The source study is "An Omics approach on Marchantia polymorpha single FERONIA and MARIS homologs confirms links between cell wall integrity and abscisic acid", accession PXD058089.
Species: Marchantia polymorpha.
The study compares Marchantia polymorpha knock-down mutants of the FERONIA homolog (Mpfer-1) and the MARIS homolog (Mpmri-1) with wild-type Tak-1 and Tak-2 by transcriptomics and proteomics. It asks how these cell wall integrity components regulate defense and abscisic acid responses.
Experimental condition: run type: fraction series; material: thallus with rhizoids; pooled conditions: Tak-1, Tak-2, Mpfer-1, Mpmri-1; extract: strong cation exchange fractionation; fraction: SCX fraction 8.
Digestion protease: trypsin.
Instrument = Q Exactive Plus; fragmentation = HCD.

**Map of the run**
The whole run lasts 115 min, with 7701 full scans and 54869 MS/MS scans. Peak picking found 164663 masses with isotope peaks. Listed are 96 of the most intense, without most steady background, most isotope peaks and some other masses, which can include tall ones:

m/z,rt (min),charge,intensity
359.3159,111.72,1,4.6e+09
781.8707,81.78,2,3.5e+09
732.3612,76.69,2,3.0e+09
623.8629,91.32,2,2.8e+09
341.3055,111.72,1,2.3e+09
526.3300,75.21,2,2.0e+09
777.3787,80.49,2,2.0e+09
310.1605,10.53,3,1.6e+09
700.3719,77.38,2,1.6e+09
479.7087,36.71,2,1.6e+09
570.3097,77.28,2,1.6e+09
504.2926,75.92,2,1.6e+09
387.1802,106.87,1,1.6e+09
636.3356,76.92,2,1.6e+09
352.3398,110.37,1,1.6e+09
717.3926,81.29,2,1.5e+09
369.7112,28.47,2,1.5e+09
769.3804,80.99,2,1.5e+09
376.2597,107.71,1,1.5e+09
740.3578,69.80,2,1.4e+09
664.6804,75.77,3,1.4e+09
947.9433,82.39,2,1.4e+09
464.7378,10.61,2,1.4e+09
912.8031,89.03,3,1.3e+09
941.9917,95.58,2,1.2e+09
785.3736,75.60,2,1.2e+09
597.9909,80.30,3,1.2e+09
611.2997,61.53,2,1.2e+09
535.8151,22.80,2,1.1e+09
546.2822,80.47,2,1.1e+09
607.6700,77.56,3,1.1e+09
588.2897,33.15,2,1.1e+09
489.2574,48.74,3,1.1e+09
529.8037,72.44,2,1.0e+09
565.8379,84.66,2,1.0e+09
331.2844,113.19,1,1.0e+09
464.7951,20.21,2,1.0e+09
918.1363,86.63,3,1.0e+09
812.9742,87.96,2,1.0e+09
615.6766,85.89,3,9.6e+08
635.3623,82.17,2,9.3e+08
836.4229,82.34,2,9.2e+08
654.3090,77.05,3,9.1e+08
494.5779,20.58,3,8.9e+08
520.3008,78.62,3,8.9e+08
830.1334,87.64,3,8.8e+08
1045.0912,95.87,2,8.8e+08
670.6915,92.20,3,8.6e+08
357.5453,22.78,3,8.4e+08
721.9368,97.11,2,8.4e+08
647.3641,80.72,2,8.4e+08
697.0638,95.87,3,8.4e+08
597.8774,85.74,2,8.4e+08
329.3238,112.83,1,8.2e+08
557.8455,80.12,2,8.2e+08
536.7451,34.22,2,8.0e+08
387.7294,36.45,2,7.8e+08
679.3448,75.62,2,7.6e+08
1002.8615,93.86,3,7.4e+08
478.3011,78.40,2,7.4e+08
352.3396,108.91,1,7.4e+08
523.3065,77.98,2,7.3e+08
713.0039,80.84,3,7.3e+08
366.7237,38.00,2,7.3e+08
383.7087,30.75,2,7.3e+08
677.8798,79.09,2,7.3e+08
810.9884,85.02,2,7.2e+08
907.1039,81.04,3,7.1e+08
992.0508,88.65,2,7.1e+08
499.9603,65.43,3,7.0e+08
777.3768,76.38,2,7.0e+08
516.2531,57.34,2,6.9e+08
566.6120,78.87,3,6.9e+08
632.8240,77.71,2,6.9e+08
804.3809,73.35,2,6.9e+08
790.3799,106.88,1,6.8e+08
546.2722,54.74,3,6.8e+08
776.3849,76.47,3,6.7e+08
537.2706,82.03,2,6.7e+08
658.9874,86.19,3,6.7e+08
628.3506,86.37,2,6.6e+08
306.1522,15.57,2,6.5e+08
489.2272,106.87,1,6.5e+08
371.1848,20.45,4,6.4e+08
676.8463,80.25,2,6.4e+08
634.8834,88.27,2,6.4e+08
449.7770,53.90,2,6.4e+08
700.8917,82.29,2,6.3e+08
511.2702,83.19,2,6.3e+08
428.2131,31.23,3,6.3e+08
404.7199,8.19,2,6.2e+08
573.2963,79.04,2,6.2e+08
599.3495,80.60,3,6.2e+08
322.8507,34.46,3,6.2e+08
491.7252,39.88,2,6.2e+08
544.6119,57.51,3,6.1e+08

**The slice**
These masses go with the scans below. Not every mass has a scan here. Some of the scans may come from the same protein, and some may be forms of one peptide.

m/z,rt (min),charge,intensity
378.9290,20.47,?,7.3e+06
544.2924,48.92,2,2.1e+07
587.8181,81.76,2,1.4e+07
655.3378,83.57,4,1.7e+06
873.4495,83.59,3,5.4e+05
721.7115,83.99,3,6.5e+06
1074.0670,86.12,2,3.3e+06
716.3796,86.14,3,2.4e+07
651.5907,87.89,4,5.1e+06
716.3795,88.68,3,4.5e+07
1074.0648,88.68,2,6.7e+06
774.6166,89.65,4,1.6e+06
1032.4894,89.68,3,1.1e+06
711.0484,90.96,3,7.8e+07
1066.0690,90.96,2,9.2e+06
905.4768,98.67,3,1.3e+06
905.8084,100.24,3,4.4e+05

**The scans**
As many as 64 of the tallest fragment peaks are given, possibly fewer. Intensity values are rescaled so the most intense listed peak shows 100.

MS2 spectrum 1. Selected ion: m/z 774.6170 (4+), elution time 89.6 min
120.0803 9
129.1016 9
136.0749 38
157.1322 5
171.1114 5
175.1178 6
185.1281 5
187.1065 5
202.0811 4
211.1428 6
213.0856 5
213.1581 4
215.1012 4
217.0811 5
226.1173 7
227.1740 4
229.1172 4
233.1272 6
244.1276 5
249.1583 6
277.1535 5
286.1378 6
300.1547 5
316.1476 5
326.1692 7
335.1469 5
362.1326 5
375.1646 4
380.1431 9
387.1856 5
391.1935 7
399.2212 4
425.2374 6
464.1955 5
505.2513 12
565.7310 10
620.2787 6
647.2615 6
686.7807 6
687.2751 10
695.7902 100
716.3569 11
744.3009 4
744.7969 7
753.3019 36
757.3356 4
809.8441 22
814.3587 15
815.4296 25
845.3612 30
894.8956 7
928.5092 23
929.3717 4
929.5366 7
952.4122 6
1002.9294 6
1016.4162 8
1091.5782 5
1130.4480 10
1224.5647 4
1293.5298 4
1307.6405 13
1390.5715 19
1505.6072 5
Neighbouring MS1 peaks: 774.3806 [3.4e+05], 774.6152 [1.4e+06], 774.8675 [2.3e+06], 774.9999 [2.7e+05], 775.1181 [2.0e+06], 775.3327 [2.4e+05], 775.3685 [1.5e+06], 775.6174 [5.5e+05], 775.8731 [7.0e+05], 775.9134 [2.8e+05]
What each peak is:
  120.08 immonium F
  136.07 immonium Y
  157.13 internal AL-CO
  171.11 internal VA
  175.12 y1
  185.13 internal AL
  187.11 internal DV-CO
  202.08 internal NS
  213.09 internal PD
  213.16 internal LV
  215.10 internal DV
  217.08 internal TD
  226.12 b2-H2O
  229.12 internal DL
  244.13 b2
  249.16 internal IY-CO
  277.15 internal IY
  286.14 internal DVA
  300.15 internal ALD
  316.15 internal TDV
  326.17 internal PDL
  335.15 y2
  362.13 internal YTD-H2O
  375.16 internal PYN
  380.14 internal YTD
  387.19 internal TDVA
  391.19 b3
  399.22 internal DVAL
  425.24 internal PDLV
  464.20 y12^3
  505.25 y4
  565.73 y10^2
  620.28 y5
  647.26 y11^2
  686.78 y12-H2O^2
  687.28 y12-NH3^2
  695.79 y12^2
  716.36 b6
  744.30 y13-H2O^2
  744.80 y13-NH3^2
  753.30 y13^2
  757.34 y6
  809.84 y14^2
  814.36 y7
  815.43 b7
  845.36 y15^2
  894.90 y16^2
  928.51 b8
  952.41 y17^2
  1002.93 y18^2
  1016.42 y9
  1091.58 b9
  1130.45 y10
  1293.53 y11
  1307.64 b11
  1390.57 y12
  1505.61 y13
Leading candidate: DKFPDLVIYTDVALDPYNSDGHDGIC(+57.02)R
Reliability: 99%
From: Delta-aminolevulinic acid dehydratase (AXG93_2960s1030, A0A176W9Z2)

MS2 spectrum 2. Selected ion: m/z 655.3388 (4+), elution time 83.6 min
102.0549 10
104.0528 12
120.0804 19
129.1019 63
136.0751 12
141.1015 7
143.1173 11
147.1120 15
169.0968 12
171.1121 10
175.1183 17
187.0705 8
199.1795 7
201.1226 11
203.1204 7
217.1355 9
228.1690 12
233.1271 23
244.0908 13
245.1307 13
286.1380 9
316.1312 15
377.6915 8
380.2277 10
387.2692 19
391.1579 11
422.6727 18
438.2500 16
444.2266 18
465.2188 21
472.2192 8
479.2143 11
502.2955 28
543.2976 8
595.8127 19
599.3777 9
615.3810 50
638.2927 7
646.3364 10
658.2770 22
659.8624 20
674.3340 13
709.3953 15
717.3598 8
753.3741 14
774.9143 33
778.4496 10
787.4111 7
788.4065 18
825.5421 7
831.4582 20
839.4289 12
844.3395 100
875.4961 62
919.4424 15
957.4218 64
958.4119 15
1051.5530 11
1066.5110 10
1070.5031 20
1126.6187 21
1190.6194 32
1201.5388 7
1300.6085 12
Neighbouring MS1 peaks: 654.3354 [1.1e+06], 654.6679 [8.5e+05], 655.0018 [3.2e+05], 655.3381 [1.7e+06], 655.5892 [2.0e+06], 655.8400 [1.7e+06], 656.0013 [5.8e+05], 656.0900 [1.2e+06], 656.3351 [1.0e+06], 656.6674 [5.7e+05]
What each peak is:
  102.05 immonium E
  104.05 immonium M
  136.08 immonium Y
  141.10 internal PA-CO
  169.10 internal PA
  175.12 y1
  187.07 b2
  217.14 internal LM-CO
  228.17 internal VK
  244.09 internal GAD
  245.13 internal LM
  316.13 internal PAM(+15.99)
  387.27 y3
  422.67 b8^2
  438.25 y7^2
  444.23 internal KPAM(+15.99)
  479.21 b9^2
  502.30 y4
  595.81 y10^2
  615.38 y5
  658.28 b6
  659.86 y11^2
  709.40 y12^2
  774.91 y13^2
  778.45 y6
  831.46 y14^2
  844.34 b8
  875.50 y7
  957.42 b9
  1070.50 b10
  1126.62 y10-CH4SO
  1190.62 y10
  1201.54 b11
  1300.61 b12
Leading candidate: ADEREGADILMVKPAM(+15.99)PYLDVIR
Reliability: 99%
From: Delta-aminolevulinic acid dehydratase (AXG93_2960s1030, A0A176W9Z2)

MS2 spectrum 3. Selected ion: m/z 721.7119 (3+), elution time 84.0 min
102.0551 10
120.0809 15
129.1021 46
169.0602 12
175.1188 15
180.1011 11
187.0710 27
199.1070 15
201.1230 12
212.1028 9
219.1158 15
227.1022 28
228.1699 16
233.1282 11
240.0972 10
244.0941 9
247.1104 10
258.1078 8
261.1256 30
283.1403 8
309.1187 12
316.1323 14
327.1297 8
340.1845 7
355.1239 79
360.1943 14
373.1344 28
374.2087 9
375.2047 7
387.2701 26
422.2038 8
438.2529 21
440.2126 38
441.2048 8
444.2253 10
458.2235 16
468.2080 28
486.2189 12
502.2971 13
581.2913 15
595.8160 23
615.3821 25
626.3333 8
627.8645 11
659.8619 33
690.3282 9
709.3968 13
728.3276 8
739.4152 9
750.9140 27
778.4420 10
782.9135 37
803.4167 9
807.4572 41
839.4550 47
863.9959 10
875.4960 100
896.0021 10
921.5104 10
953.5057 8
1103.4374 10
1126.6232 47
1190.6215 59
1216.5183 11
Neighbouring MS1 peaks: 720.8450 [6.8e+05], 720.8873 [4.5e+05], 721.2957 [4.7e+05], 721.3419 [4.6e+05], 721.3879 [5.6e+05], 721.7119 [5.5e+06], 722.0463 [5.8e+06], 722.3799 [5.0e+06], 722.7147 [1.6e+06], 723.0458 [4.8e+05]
Compared with scan 2, this peptide measures about 455.21 Da lighter. Recurring here: scan 2's y5, y6, y7, y7^2, y10, y10^2, y11^2 and y12^2.
What each peak is:
  102.06 a1
  169.06 b2-H2O
  175.12 y1
  187.07 b2
  219.12 internal M(+15.99)V-CO
  228.17 internal VK
  240.10 b3-H2O
  244.09 internal GAD
  247.11 internal M(+15.99)V
  258.11 b3
  261.13 internal LM(+15.99)
  316.13 internal PAM(+15.99)
  355.12 b4-H2O
  360.19 internal LM(+15.99)V
  373.13 b4
  374.21 internal ILM(+15.99)
  375.20 internal M(+15.99)VK
  387.27 y3
  438.25 y7^2
  444.23 internal KPAM(+15.99)
  458.22 a5
  468.21 b5-H2O
  486.22 b5
  502.30 y4
  581.29 b6-H2O
  595.82 y10^2
  615.38 y5
  627.86 y11-CH4SO^2
  659.86 y11^2
  709.40 y12^2
  728.33 b7-H2O
  750.91 y13-CH4SO^2
  778.44 y6
  782.91 y13^2
  807.46 y14-CH4SO^2
  839.46 y14^2
  864.00 y15-CH4SO^2
  875.50 y7
  896.00 y15^2
  921.51 y16-CH4SO^2
  953.51 y16^2
  1126.62 y10-CH4SO
  1190.62 y10
Leading candidate: EGADILM(+15.99)VKPAM(+15.99)PYLDVIR
Reliability: 99%
From: Delta-aminolevulinic acid dehydratase (AXG93_2960s1030, A0A176W9Z2)

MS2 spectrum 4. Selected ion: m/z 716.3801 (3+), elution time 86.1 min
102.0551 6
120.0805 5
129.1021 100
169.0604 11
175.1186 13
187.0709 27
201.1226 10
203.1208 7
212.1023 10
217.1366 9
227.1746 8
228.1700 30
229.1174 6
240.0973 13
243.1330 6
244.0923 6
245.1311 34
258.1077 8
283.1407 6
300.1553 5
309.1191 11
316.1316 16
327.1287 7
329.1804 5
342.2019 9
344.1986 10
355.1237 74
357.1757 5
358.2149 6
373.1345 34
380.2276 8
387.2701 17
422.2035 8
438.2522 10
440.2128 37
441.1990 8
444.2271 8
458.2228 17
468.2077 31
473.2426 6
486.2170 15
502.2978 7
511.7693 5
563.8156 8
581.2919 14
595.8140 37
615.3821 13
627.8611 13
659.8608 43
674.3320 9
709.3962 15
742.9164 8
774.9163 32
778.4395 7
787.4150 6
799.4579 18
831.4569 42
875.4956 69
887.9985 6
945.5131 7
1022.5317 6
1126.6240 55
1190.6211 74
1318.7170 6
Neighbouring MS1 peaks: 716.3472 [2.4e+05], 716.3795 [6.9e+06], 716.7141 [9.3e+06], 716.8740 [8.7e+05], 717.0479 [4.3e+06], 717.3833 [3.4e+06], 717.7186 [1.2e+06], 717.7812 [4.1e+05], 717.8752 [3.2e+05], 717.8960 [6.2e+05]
Relative to scan 3, the neutral mass is about 16.00 Da lighter. Shared peaks include scan 3's y5, y6, y7, y7^2, y10, y10^2, y11^2 and y12^2. Moved by the same mass, divided by the ion's charge: that scan's y13^2 to 774.92, y14^2 to 831.46, y15^2 to 888.00, y16^2 to 945.51.
What each peak is:
  102.06 a1
  169.06 b2-H2O
  175.12 y1
  187.07 b2
  201.12 internal DI-CO
  217.14 internal LM-CO
  227.17 internal IL
  228.17 internal VK
  229.12 internal DI
  240.10 b3-H2O
  244.09 internal GAD
  245.13 internal LM
  258.11 b3
  300.16 internal ADI
  316.13 internal PAM(+15.99)
  342.20 internal DIL
  344.20 internal LMV
  355.12 b4-H2O
  357.18 internal GADI
  358.21 internal ILM
  373.13 b4
  387.27 y3
  438.25 y7^2
  444.23 internal KPAM(+15.99)
  458.22 a5
  468.21 b5-H2O
  473.24 internal DILM
  486.22 b5
  502.30 y4
  511.77 y8^2
  563.82 y10-CH4SO^2
  581.29 b6-H2O
  595.81 y10^2
  615.38 y5
  627.86 y11-CH4SO^2
  659.86 y11^2
  709.40 y12^2
  742.92 y13-CH4SO^2
  774.92 y13^2
  778.44 y6
  799.46 y14-CH4SO^2
  831.46 y14^2
  875.50 y7
  888.00 y15^2
  945.51 y16^2
  1022.53 y8
  1126.62 y10-CH4SO
  1190.62 y10
  1318.72 y11
Leading candidate: EGADILMVKPAM(+15.99)PYLDVIR
Reliability: 99%
From: Delta-aminolevulinic acid dehydratase (AXG93_2960s1030, A0A176W9Z2)

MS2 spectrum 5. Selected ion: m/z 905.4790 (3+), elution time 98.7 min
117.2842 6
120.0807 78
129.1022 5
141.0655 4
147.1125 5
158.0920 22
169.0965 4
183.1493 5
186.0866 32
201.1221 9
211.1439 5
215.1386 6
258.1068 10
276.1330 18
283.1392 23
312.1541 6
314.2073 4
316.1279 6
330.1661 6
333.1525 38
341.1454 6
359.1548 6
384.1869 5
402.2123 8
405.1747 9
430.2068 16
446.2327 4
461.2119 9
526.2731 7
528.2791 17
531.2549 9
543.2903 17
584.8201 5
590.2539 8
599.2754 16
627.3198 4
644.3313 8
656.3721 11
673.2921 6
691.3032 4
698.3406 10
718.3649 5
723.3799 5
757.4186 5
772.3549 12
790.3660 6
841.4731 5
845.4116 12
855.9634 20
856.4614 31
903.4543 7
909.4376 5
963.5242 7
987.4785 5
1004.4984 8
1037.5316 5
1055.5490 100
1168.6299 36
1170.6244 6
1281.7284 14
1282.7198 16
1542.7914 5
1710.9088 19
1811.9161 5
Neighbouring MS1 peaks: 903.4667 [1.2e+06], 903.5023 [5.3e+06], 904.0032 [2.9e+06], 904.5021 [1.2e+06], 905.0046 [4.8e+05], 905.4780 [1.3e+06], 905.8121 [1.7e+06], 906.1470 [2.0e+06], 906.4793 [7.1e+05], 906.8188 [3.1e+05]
What each peak is:
  120.08 immonium F
  129.10 y1-H2O
  147.11 y1
  158.09 a2
  169.10 internal PA
  183.15 internal LP-CO
  186.09 b2
  201.12 internal TV
  211.14 internal LP
  215.14 internal IT
  258.11 internal QE
  276.13 internal FQ
  283.14 internal PAN
  312.15 internal ETV-H2O
  314.21 internal TVI
  316.13 b3-NH3
  330.17 internal ETV
  333.15 b3
  341.15 internal QET-H2O
  359.15 internal QET
  384.19 internal TPAN
  405.17 internal FQE
  430.21 internal PANF
  461.21 b4
  528.28 y9^2
  543.29 internal PANFI
  584.82 y10^2
  590.25 b5
  599.28 y5
  656.37 internal PANFIL
  673.29 b6-H2O
  691.30 b6
  698.34 y6
  723.38 internal PLFVHE
  772.35 b7-H2O
  790.37 b7
  845.41 y7
  855.96 y15^2
  856.46 y15^2 iso1
  903.45 b8
  987.48 b9-NH3
  1004.50 b9
  1037.53 y9-H2O
  1055.55 y9
  1168.63 y10
  1281.73 y11
  1710.91 y15
Leading candidate: NAFQETVITPANFILPLFVHEGEK
Reliability: 99%
From: Delta-aminolevulinic acid dehydratase (AXG93_2960s1030, A0A176W9Z2)

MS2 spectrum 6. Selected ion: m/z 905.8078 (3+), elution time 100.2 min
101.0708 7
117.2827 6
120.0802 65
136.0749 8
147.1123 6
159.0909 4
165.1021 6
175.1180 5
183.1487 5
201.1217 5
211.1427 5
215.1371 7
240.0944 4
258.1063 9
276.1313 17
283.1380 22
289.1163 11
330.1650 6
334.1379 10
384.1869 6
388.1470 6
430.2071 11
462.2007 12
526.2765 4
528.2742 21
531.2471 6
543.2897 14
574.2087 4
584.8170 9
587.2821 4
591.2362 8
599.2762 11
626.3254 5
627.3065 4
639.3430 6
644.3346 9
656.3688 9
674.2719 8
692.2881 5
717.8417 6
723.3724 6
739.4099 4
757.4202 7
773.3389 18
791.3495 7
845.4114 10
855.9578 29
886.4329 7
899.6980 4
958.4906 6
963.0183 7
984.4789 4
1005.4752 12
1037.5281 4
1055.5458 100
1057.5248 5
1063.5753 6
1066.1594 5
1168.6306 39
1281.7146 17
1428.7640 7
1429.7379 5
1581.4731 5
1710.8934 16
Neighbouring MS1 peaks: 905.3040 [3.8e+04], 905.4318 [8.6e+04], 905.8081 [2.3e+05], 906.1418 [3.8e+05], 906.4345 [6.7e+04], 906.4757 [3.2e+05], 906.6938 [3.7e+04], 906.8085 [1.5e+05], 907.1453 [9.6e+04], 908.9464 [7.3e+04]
Against scan 5, this peptide measures about 0.99 Da heavier. The peaks in common include that scan's y7, y9, y9^2, y10, y10^2, y11, y15 and y15^2. Moved by the same mass: scan 5's b3 to 334.14, b4 to 462.20, b5 to 591.24, b6 to 692.29, b7 to 791.35.
What each peak is:
  101.07 immonium Q
  120.08 immonium F
  147.11 y1
  183.15 internal LP-CO
  201.12 internal TV
  211.14 internal LP
  215.14 internal IT
  240.09 internal QE-H2O
  258.11 internal QE
  276.13 internal FQ
  283.14 internal PAN
  330.17 internal ETV
  334.14 b3
  384.19 internal TPAN
  430.21 internal PANF
  462.20 b4
  528.27 y9^2
  543.29 internal PANFI
  574.21 b5-NH3
  584.82 y10^2
  591.24 b5
  599.28 y5
  656.37 internal PANFIL
  674.27 b6-H2O
  692.29 b6
  723.37 internal PLFVHE
  773.34 b7-H2O
  791.35 b7
  845.41 y7
  855.96 y15^2
  886.43 b8-H2O
  958.49 y8
  963.02 y17^2
  1005.48 b9
  1037.53 y9-H2O
  1055.55 y9
  1168.63 y10
  1281.71 y11
  1428.76 y12
  1710.89 y15
Leading candidate: N(+0.98)AFQETVITPANFILPLFVHEGEK
Reliability: 95%
From: Delta-aminolevulinic acid dehydratase (AXG93_2960s1030, A0A176W9Z2)

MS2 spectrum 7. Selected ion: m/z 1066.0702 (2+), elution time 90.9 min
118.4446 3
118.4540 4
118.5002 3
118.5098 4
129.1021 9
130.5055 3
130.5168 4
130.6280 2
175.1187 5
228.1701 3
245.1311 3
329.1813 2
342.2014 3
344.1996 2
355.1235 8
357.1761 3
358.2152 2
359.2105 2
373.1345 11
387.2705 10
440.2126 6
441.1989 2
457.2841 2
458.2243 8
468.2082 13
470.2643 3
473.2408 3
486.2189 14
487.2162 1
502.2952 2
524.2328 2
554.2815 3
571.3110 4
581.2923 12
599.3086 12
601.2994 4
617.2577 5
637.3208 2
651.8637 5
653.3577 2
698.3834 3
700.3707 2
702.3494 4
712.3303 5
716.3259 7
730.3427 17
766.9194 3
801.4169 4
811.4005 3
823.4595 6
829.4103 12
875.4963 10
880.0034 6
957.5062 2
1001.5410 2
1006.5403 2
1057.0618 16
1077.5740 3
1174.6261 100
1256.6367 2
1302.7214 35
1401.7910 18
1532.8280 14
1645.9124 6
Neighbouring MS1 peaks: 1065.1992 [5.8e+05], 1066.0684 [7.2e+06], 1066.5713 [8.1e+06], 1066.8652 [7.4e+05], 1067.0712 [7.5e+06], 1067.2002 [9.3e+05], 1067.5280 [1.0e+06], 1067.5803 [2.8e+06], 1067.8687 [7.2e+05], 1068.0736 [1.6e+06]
Compared with scan 4, this peptide measures about 15.99 Da lighter. Shared peaks include scan 4's b4, b5, y1, y3, y4 and y7. Shifted by that mass, divided by the ion's charge: that scan's y8 to 1006.54, y10 to 1174.63, y11 to 1302.72, y11^2 to 651.86, y13^2 to 766.92.
What each peak is:
  175.12 y1
  228.17 internal VK
  245.13 internal LM
  342.20 internal DIL
  344.20 internal LMV
  355.12 b4-H2O
  357.18 internal GADI
  358.22 internal ILM
  359.21 internal MVK
  373.13 b4
  387.27 y3
  457.28 internal ILMV
  458.22 a5
  468.21 b5-H2O
  473.24 internal DILM
  486.22 b5
  502.30 y4
  571.31 a6
  581.29 b6-H2O
  599.31 b6
  651.86 y11^2
  702.35 a7
  712.33 b7-H2O
  730.34 b7
  766.92 y13^2
  801.42 a8
  811.40 b8-H2O
  823.46 y14^2
  829.41 b8
  875.50 y7
  880.00 y15^2
  957.51 b9
  1001.54 y18^2
  1006.54 y8
  1057.06 precursor-H2O^2
  1077.57 y9
  1174.63 y10
  1256.64 b12
  1302.72 y11
  1401.79 y12
  1532.83 y13
  1645.91 y14
Leading candidate: EGADILMVKPAMPYLDVIR
Reliability: 99%
From: Delta-aminolevulinic acid dehydratase (AXG93_2960s1030, A0A176W9Z2)

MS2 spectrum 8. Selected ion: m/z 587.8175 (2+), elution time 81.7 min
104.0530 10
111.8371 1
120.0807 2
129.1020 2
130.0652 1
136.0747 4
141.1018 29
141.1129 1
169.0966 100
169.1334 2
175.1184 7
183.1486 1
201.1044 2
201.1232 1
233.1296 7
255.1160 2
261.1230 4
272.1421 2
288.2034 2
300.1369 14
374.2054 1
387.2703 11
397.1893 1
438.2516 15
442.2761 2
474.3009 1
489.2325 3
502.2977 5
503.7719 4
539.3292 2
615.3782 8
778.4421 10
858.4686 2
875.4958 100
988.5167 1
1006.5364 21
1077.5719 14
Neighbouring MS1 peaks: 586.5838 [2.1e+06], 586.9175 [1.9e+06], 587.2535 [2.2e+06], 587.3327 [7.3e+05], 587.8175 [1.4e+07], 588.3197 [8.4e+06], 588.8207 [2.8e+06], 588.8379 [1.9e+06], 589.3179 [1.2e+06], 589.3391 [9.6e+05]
Against scan 7, this peptide measures about 956.51 Da lighter. Shared peaks include that scan's y1, y3, y4, y7, y8 and y9. Shifted by that mass: that scan's b12 to 300.14 (b3 here).
What each peak is:
  104.05 immonium M
  136.07 immonium Y
  141.10 a2
  169.10 b2
  175.12 y1
  233.13 internal PY-CO
  261.12 internal PY
  272.14 a3
  288.20 y2
  300.14 b3
  374.21 internal PYL
  387.27 y3
  397.19 b4
  438.25 y7^2
  489.23 internal PYLD
  502.30 y4
  503.77 y8^2
  615.38 y5
  778.44 y6
  858.47 y7-NH3
  875.50 y7
  988.52 y8-H2O
  1006.54 y8
  1077.57 y9
Leading candidate: PAMPYLDVIR
Reliability: 99%
From: Delta-aminolevulinic acid dehydratase (AXG93_2960s1030, A0A176W9Z2)

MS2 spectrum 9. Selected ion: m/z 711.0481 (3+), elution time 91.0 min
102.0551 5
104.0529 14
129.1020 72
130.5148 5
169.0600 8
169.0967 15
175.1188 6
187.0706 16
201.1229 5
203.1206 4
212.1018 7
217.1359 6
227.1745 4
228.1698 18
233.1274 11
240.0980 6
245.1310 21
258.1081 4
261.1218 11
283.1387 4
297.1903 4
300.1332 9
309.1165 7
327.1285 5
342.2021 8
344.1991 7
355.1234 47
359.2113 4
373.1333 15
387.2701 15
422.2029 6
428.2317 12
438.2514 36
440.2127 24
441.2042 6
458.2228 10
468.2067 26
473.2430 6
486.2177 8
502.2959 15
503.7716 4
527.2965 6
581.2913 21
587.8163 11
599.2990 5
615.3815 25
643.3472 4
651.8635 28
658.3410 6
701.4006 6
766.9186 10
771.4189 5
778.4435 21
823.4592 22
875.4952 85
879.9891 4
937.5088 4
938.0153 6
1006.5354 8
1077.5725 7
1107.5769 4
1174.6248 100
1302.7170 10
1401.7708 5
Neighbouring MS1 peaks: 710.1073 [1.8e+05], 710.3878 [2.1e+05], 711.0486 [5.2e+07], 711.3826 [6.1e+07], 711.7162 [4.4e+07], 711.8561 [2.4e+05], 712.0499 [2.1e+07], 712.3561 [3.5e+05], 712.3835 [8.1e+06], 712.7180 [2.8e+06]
The same neutral mass as scan 7, in a different charge state and at about the same time. The peaks in common include that scan's y7, y8, y9, y10, y11, y11^2, y13^2 and y14^2.
What each peak is:
  102.06 a1
  104.05 immonium M
  169.06 b2-H2O
  169.10 internal PA
  175.12 y1
  187.07 b2
  217.14 internal LM-CO
  227.17 internal IL
  228.17 internal VK
  233.13 internal PY-CO
  240.10 b3-H2O
  245.13 internal LM
  258.11 b3
  261.12 internal PY
  297.19 internal KPA
  342.20 internal DIL
  344.20 internal LMV
  355.12 b4-H2O
  359.21 internal MVK
  373.13 b4
  387.27 y3
  428.23 internal KPAM
  438.25 y7^2
  458.22 a5
  468.21 b5-H2O
  473.24 internal DILM
  486.22 b5
  502.30 y4
  503.77 y8^2
  581.29 b6-H2O
  587.82 y10^2
  599.30 b6
  615.38 y5
  643.35 y11-NH3^2
  651.86 y11^2
  701.40 y12^2
  766.92 y13^2
  778.44 y6
  823.46 y14^2
  875.50 y7
  937.51 y16^2
  938.02 y16^2 iso1
  1006.54 y8
  1077.57 y9
  1107.58 b11-H2O
  1174.62 y10
  1302.72 y11
Leading candidate: EGADILMVKPAMPYLDVIR
Reliability: 99%
From: Delta-aminolevulinic acid dehydratase (AXG93_2960s1030, A0A176W9Z2)

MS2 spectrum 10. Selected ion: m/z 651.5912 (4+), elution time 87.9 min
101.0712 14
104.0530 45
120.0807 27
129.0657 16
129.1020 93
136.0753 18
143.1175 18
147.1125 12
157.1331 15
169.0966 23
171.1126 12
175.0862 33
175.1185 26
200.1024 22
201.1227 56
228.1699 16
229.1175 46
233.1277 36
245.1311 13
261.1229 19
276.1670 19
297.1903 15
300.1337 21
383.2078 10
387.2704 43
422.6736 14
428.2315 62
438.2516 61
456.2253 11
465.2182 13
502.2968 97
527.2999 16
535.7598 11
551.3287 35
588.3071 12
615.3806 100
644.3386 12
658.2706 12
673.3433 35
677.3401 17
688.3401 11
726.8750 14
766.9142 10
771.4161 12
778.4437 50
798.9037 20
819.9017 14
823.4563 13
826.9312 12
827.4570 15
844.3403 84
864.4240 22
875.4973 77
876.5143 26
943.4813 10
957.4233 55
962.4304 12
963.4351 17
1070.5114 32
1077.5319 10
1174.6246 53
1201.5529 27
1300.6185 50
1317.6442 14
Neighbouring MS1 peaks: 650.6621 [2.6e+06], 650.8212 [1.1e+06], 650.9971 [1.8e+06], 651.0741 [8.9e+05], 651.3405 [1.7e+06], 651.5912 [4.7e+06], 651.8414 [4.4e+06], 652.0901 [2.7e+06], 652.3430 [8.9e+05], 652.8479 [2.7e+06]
What each peak is:
  101.07 internal GA-CO
  104.05 immonium M
  129.07 internal GA
  136.08 immonium Y
  169.10 internal PA
  175.12 y1
  201.12 internal DI-CO
  228.17 internal VK
  229.12 internal DI
  233.13 internal PY-CO
  245.13 internal LM
  261.12 internal PY
  297.19 internal KPA
  387.27 y3
  422.67 b8^2
  428.23 internal KPAM
  438.25 y7^2
  502.30 y4
  535.76 b10^2
  615.38 y5
  658.27 b6
  766.91 y13^2
  778.44 y6
  798.90 b15^2
  823.46 y14^2
  844.34 b8
  864.42 b16^2
  875.50 y7
  957.42 b9
  1070.51 b10
  1174.62 y10
  1201.55 b11
  1300.62 b12
Leading candidate: ADEREGADILMVKPAMPYLDVIR at M+1
Reliability: 99%
From: Delta-aminolevulinic acid dehydratase (AXG93_2960s1030, A0A176W9Z2)

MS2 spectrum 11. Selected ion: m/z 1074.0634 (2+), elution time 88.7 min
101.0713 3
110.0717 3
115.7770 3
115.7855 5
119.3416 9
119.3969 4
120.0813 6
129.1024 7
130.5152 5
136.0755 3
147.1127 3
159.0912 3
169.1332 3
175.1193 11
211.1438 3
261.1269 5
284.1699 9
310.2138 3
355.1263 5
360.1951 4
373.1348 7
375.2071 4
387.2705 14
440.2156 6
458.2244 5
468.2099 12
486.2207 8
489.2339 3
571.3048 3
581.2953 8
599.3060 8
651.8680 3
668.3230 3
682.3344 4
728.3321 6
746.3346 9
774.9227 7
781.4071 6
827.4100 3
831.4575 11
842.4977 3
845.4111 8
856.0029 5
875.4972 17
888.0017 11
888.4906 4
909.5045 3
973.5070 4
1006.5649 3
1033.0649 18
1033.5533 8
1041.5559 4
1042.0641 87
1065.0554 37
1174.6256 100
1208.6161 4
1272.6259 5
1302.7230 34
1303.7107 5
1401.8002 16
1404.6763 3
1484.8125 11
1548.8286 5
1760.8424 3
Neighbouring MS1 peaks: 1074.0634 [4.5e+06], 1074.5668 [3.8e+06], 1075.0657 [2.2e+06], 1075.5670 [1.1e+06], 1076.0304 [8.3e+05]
Same neutral mass as scan 4, in a different charge state, but 3 min later. A modification may sit on another residue here, which would move the fragments between the two sites. Shared peaks include that scan's b4, b5, y1, y3, y7, y13^2, y14^2 and y15^2.
What each peak is:
  136.08 immonium Y
  175.12 y1
  261.13 internal LM(+15.99)
  355.13 b4-H2O
  360.20 internal LM(+15.99)V
  373.13 b4
  375.21 internal M(+15.99)VK
  387.27 y3
  458.22 a5
  468.21 b5-H2O
  486.22 b5
  489.23 internal PYLD
  571.30 b11^2
  581.30 b6-H2O
  599.31 b6
  651.87 y11^2
  728.33 b7-H2O
  746.33 b7
  774.92 y13^2
  781.41 b8-CH4SO
  827.41 b8-H2O
  831.46 y14^2
  845.41 b8
  856.00 y15-CH4SO^2
  875.50 y7
  888.00 y15^2
  909.50 b9-CH4SO
  973.51 b9
  1042.06 precursor-CH4SO^2
  1065.06 precursor-H2O^2
  1174.63 y10
  1272.63 b12
  1302.72 y11
  1401.80 y12
  1548.83 y13
  1760.84 b16
Leading candidate: EGADILM(+15.99)VKPAMPYLDVIR
Reliability: 99%
From: Delta-aminolevulinic acid dehydratase (AXG93_2960s1030, A0A176W9Z2)

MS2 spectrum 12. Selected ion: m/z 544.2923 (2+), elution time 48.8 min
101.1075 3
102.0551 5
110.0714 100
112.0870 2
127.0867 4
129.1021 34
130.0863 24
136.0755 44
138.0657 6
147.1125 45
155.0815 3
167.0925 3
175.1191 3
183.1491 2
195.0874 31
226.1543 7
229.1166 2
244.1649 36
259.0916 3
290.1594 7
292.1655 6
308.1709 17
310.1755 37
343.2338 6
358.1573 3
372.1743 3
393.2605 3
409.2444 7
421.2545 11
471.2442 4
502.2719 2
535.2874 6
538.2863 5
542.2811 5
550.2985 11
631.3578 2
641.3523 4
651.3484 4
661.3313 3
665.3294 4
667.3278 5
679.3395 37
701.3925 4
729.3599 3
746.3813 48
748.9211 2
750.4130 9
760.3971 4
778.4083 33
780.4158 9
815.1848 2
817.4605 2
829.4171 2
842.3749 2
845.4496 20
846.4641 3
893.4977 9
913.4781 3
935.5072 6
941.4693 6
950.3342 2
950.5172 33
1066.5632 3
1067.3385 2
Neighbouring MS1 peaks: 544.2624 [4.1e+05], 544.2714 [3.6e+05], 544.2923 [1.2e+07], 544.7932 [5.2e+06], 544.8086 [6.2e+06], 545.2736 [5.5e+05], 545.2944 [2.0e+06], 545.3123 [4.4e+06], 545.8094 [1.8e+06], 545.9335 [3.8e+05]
What each peak is:
  101.11 immonium K
  102.06 immonium E
  110.07 immonium H
  129.10 y1-H2O
  130.09 y1-NH3
  136.08 immonium Y
  147.11 y1
  167.09 a2
  195.09 b2
  229.12 internal EV
  259.09 internal EE
  290.16 b3-H2O
  292.17 y2-H2O
  308.17 b3
  310.18 y2
  358.16 internal EEV
  372.17 internal IEE
  393.26 a4
  409.24 y3
  421.25 b4
  471.24 b8^2
  535.29 precursor-H2O^2
  538.29 y4
  550.30 b5
  651.35 a6
  661.33 b6-H2O
  667.33 y5
  679.34 b6
  750.41 a7
  760.40 b7-H2O
  778.41 b7
  780.42 y6
  893.50 y7
  913.48 a8
  941.47 b8
  950.52 y8
Leading candidate: HGLIEEVYK
Reliability: 99%
From: Delta-aminolevulinic acid dehydratase (AXG93_2960s1030, A0A176W9Z2)
Looks chimeric with: RYPTLDVPK (2+), giving y2 244.16, y3 343.23, b5 631.36, b6 746.38, b7 845.45

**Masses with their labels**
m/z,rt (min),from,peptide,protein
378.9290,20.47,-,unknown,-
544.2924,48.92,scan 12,HGLIEEVYK,Delta-aminolevulinic acid dehydratase (A0A176W9Z2)
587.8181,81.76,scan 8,PAMPYLDVIR,Delta-aminolevulinic acid dehydratase (A0A176W9Z2)
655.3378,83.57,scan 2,ADEREGADILMVKPAM(+15.99)PYLDVIR,Delta-aminolevulinic acid dehydratase (A0A176W9Z2)
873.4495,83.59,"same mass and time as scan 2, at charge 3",ADEREGADILMVKPAM(+15.99)PYLDVIR,Delta-aminolevulinic acid dehydratase (A0A176W9Z2)
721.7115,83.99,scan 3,EGADILM(+15.99)VKPAM(+15.99)PYLDVIR,Delta-aminolevulinic acid dehydratase (A0A176W9Z2)
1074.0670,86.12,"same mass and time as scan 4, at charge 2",EGADILMVKPAM(+15.99)PYLDVIR,Delta-aminolevulinic acid dehydratase (A0A176W9Z2)
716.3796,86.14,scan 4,EGADILMVKPAM(+15.99)PYLDVIR,Delta-aminolevulinic acid dehydratase (A0A176W9Z2)
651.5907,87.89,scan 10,ADEREGADILMVKPAMPYLDVIR at M+1,Delta-aminolevulinic acid dehydratase (A0A176W9Z2)
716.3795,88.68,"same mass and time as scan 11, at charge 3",EGADILM(+15.99)VKPAMPYLDVIR,Delta-aminolevulinic acid dehydratase (A0A176W9Z2)
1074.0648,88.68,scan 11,EGADILM(+15.99)VKPAMPYLDVIR,Delta-aminolevulinic acid dehydratase (A0A176W9Z2)
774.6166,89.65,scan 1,DKFPDLVIYTDVALDPYNSDGHDGIC(+57.02)R,Delta-aminolevulinic acid dehydratase (A0A176W9Z2)
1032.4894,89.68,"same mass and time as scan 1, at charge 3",DKFPDLVIYTDVALDPYNSDGHDGIC(+57.02)R,Delta-aminolevulinic acid dehydratase (A0A176W9Z2)
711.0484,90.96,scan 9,EGADILMVKPAMPYLDVIR,Delta-aminolevulinic acid dehydratase (A0A176W9Z2)
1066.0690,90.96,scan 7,EGADILMVKPAMPYLDVIR,Delta-aminolevulinic acid dehydratase (A0A176W9Z2)
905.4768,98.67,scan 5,NAFQETVITPANFILPLFVHEGEK,Delta-aminolevulinic acid dehydratase (A0A176W9Z2)
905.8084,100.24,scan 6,N(+0.98)AFQETVITPANFILPLFVHEGEK,Delta-aminolevulinic acid dehydratase (A0A176W9Z2)

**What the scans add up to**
- Scans 1, 2, 3, 4, 5, 6, 7, 8, 9, 10, 11 and 12: 6 peptides of Delta-aminolevulinic acid dehydratase (AXG93_2960s1030, A0A176W9Z2). These scans cover residues 137-160, 177-185, 228-254 and 357-379 of its 447 residues.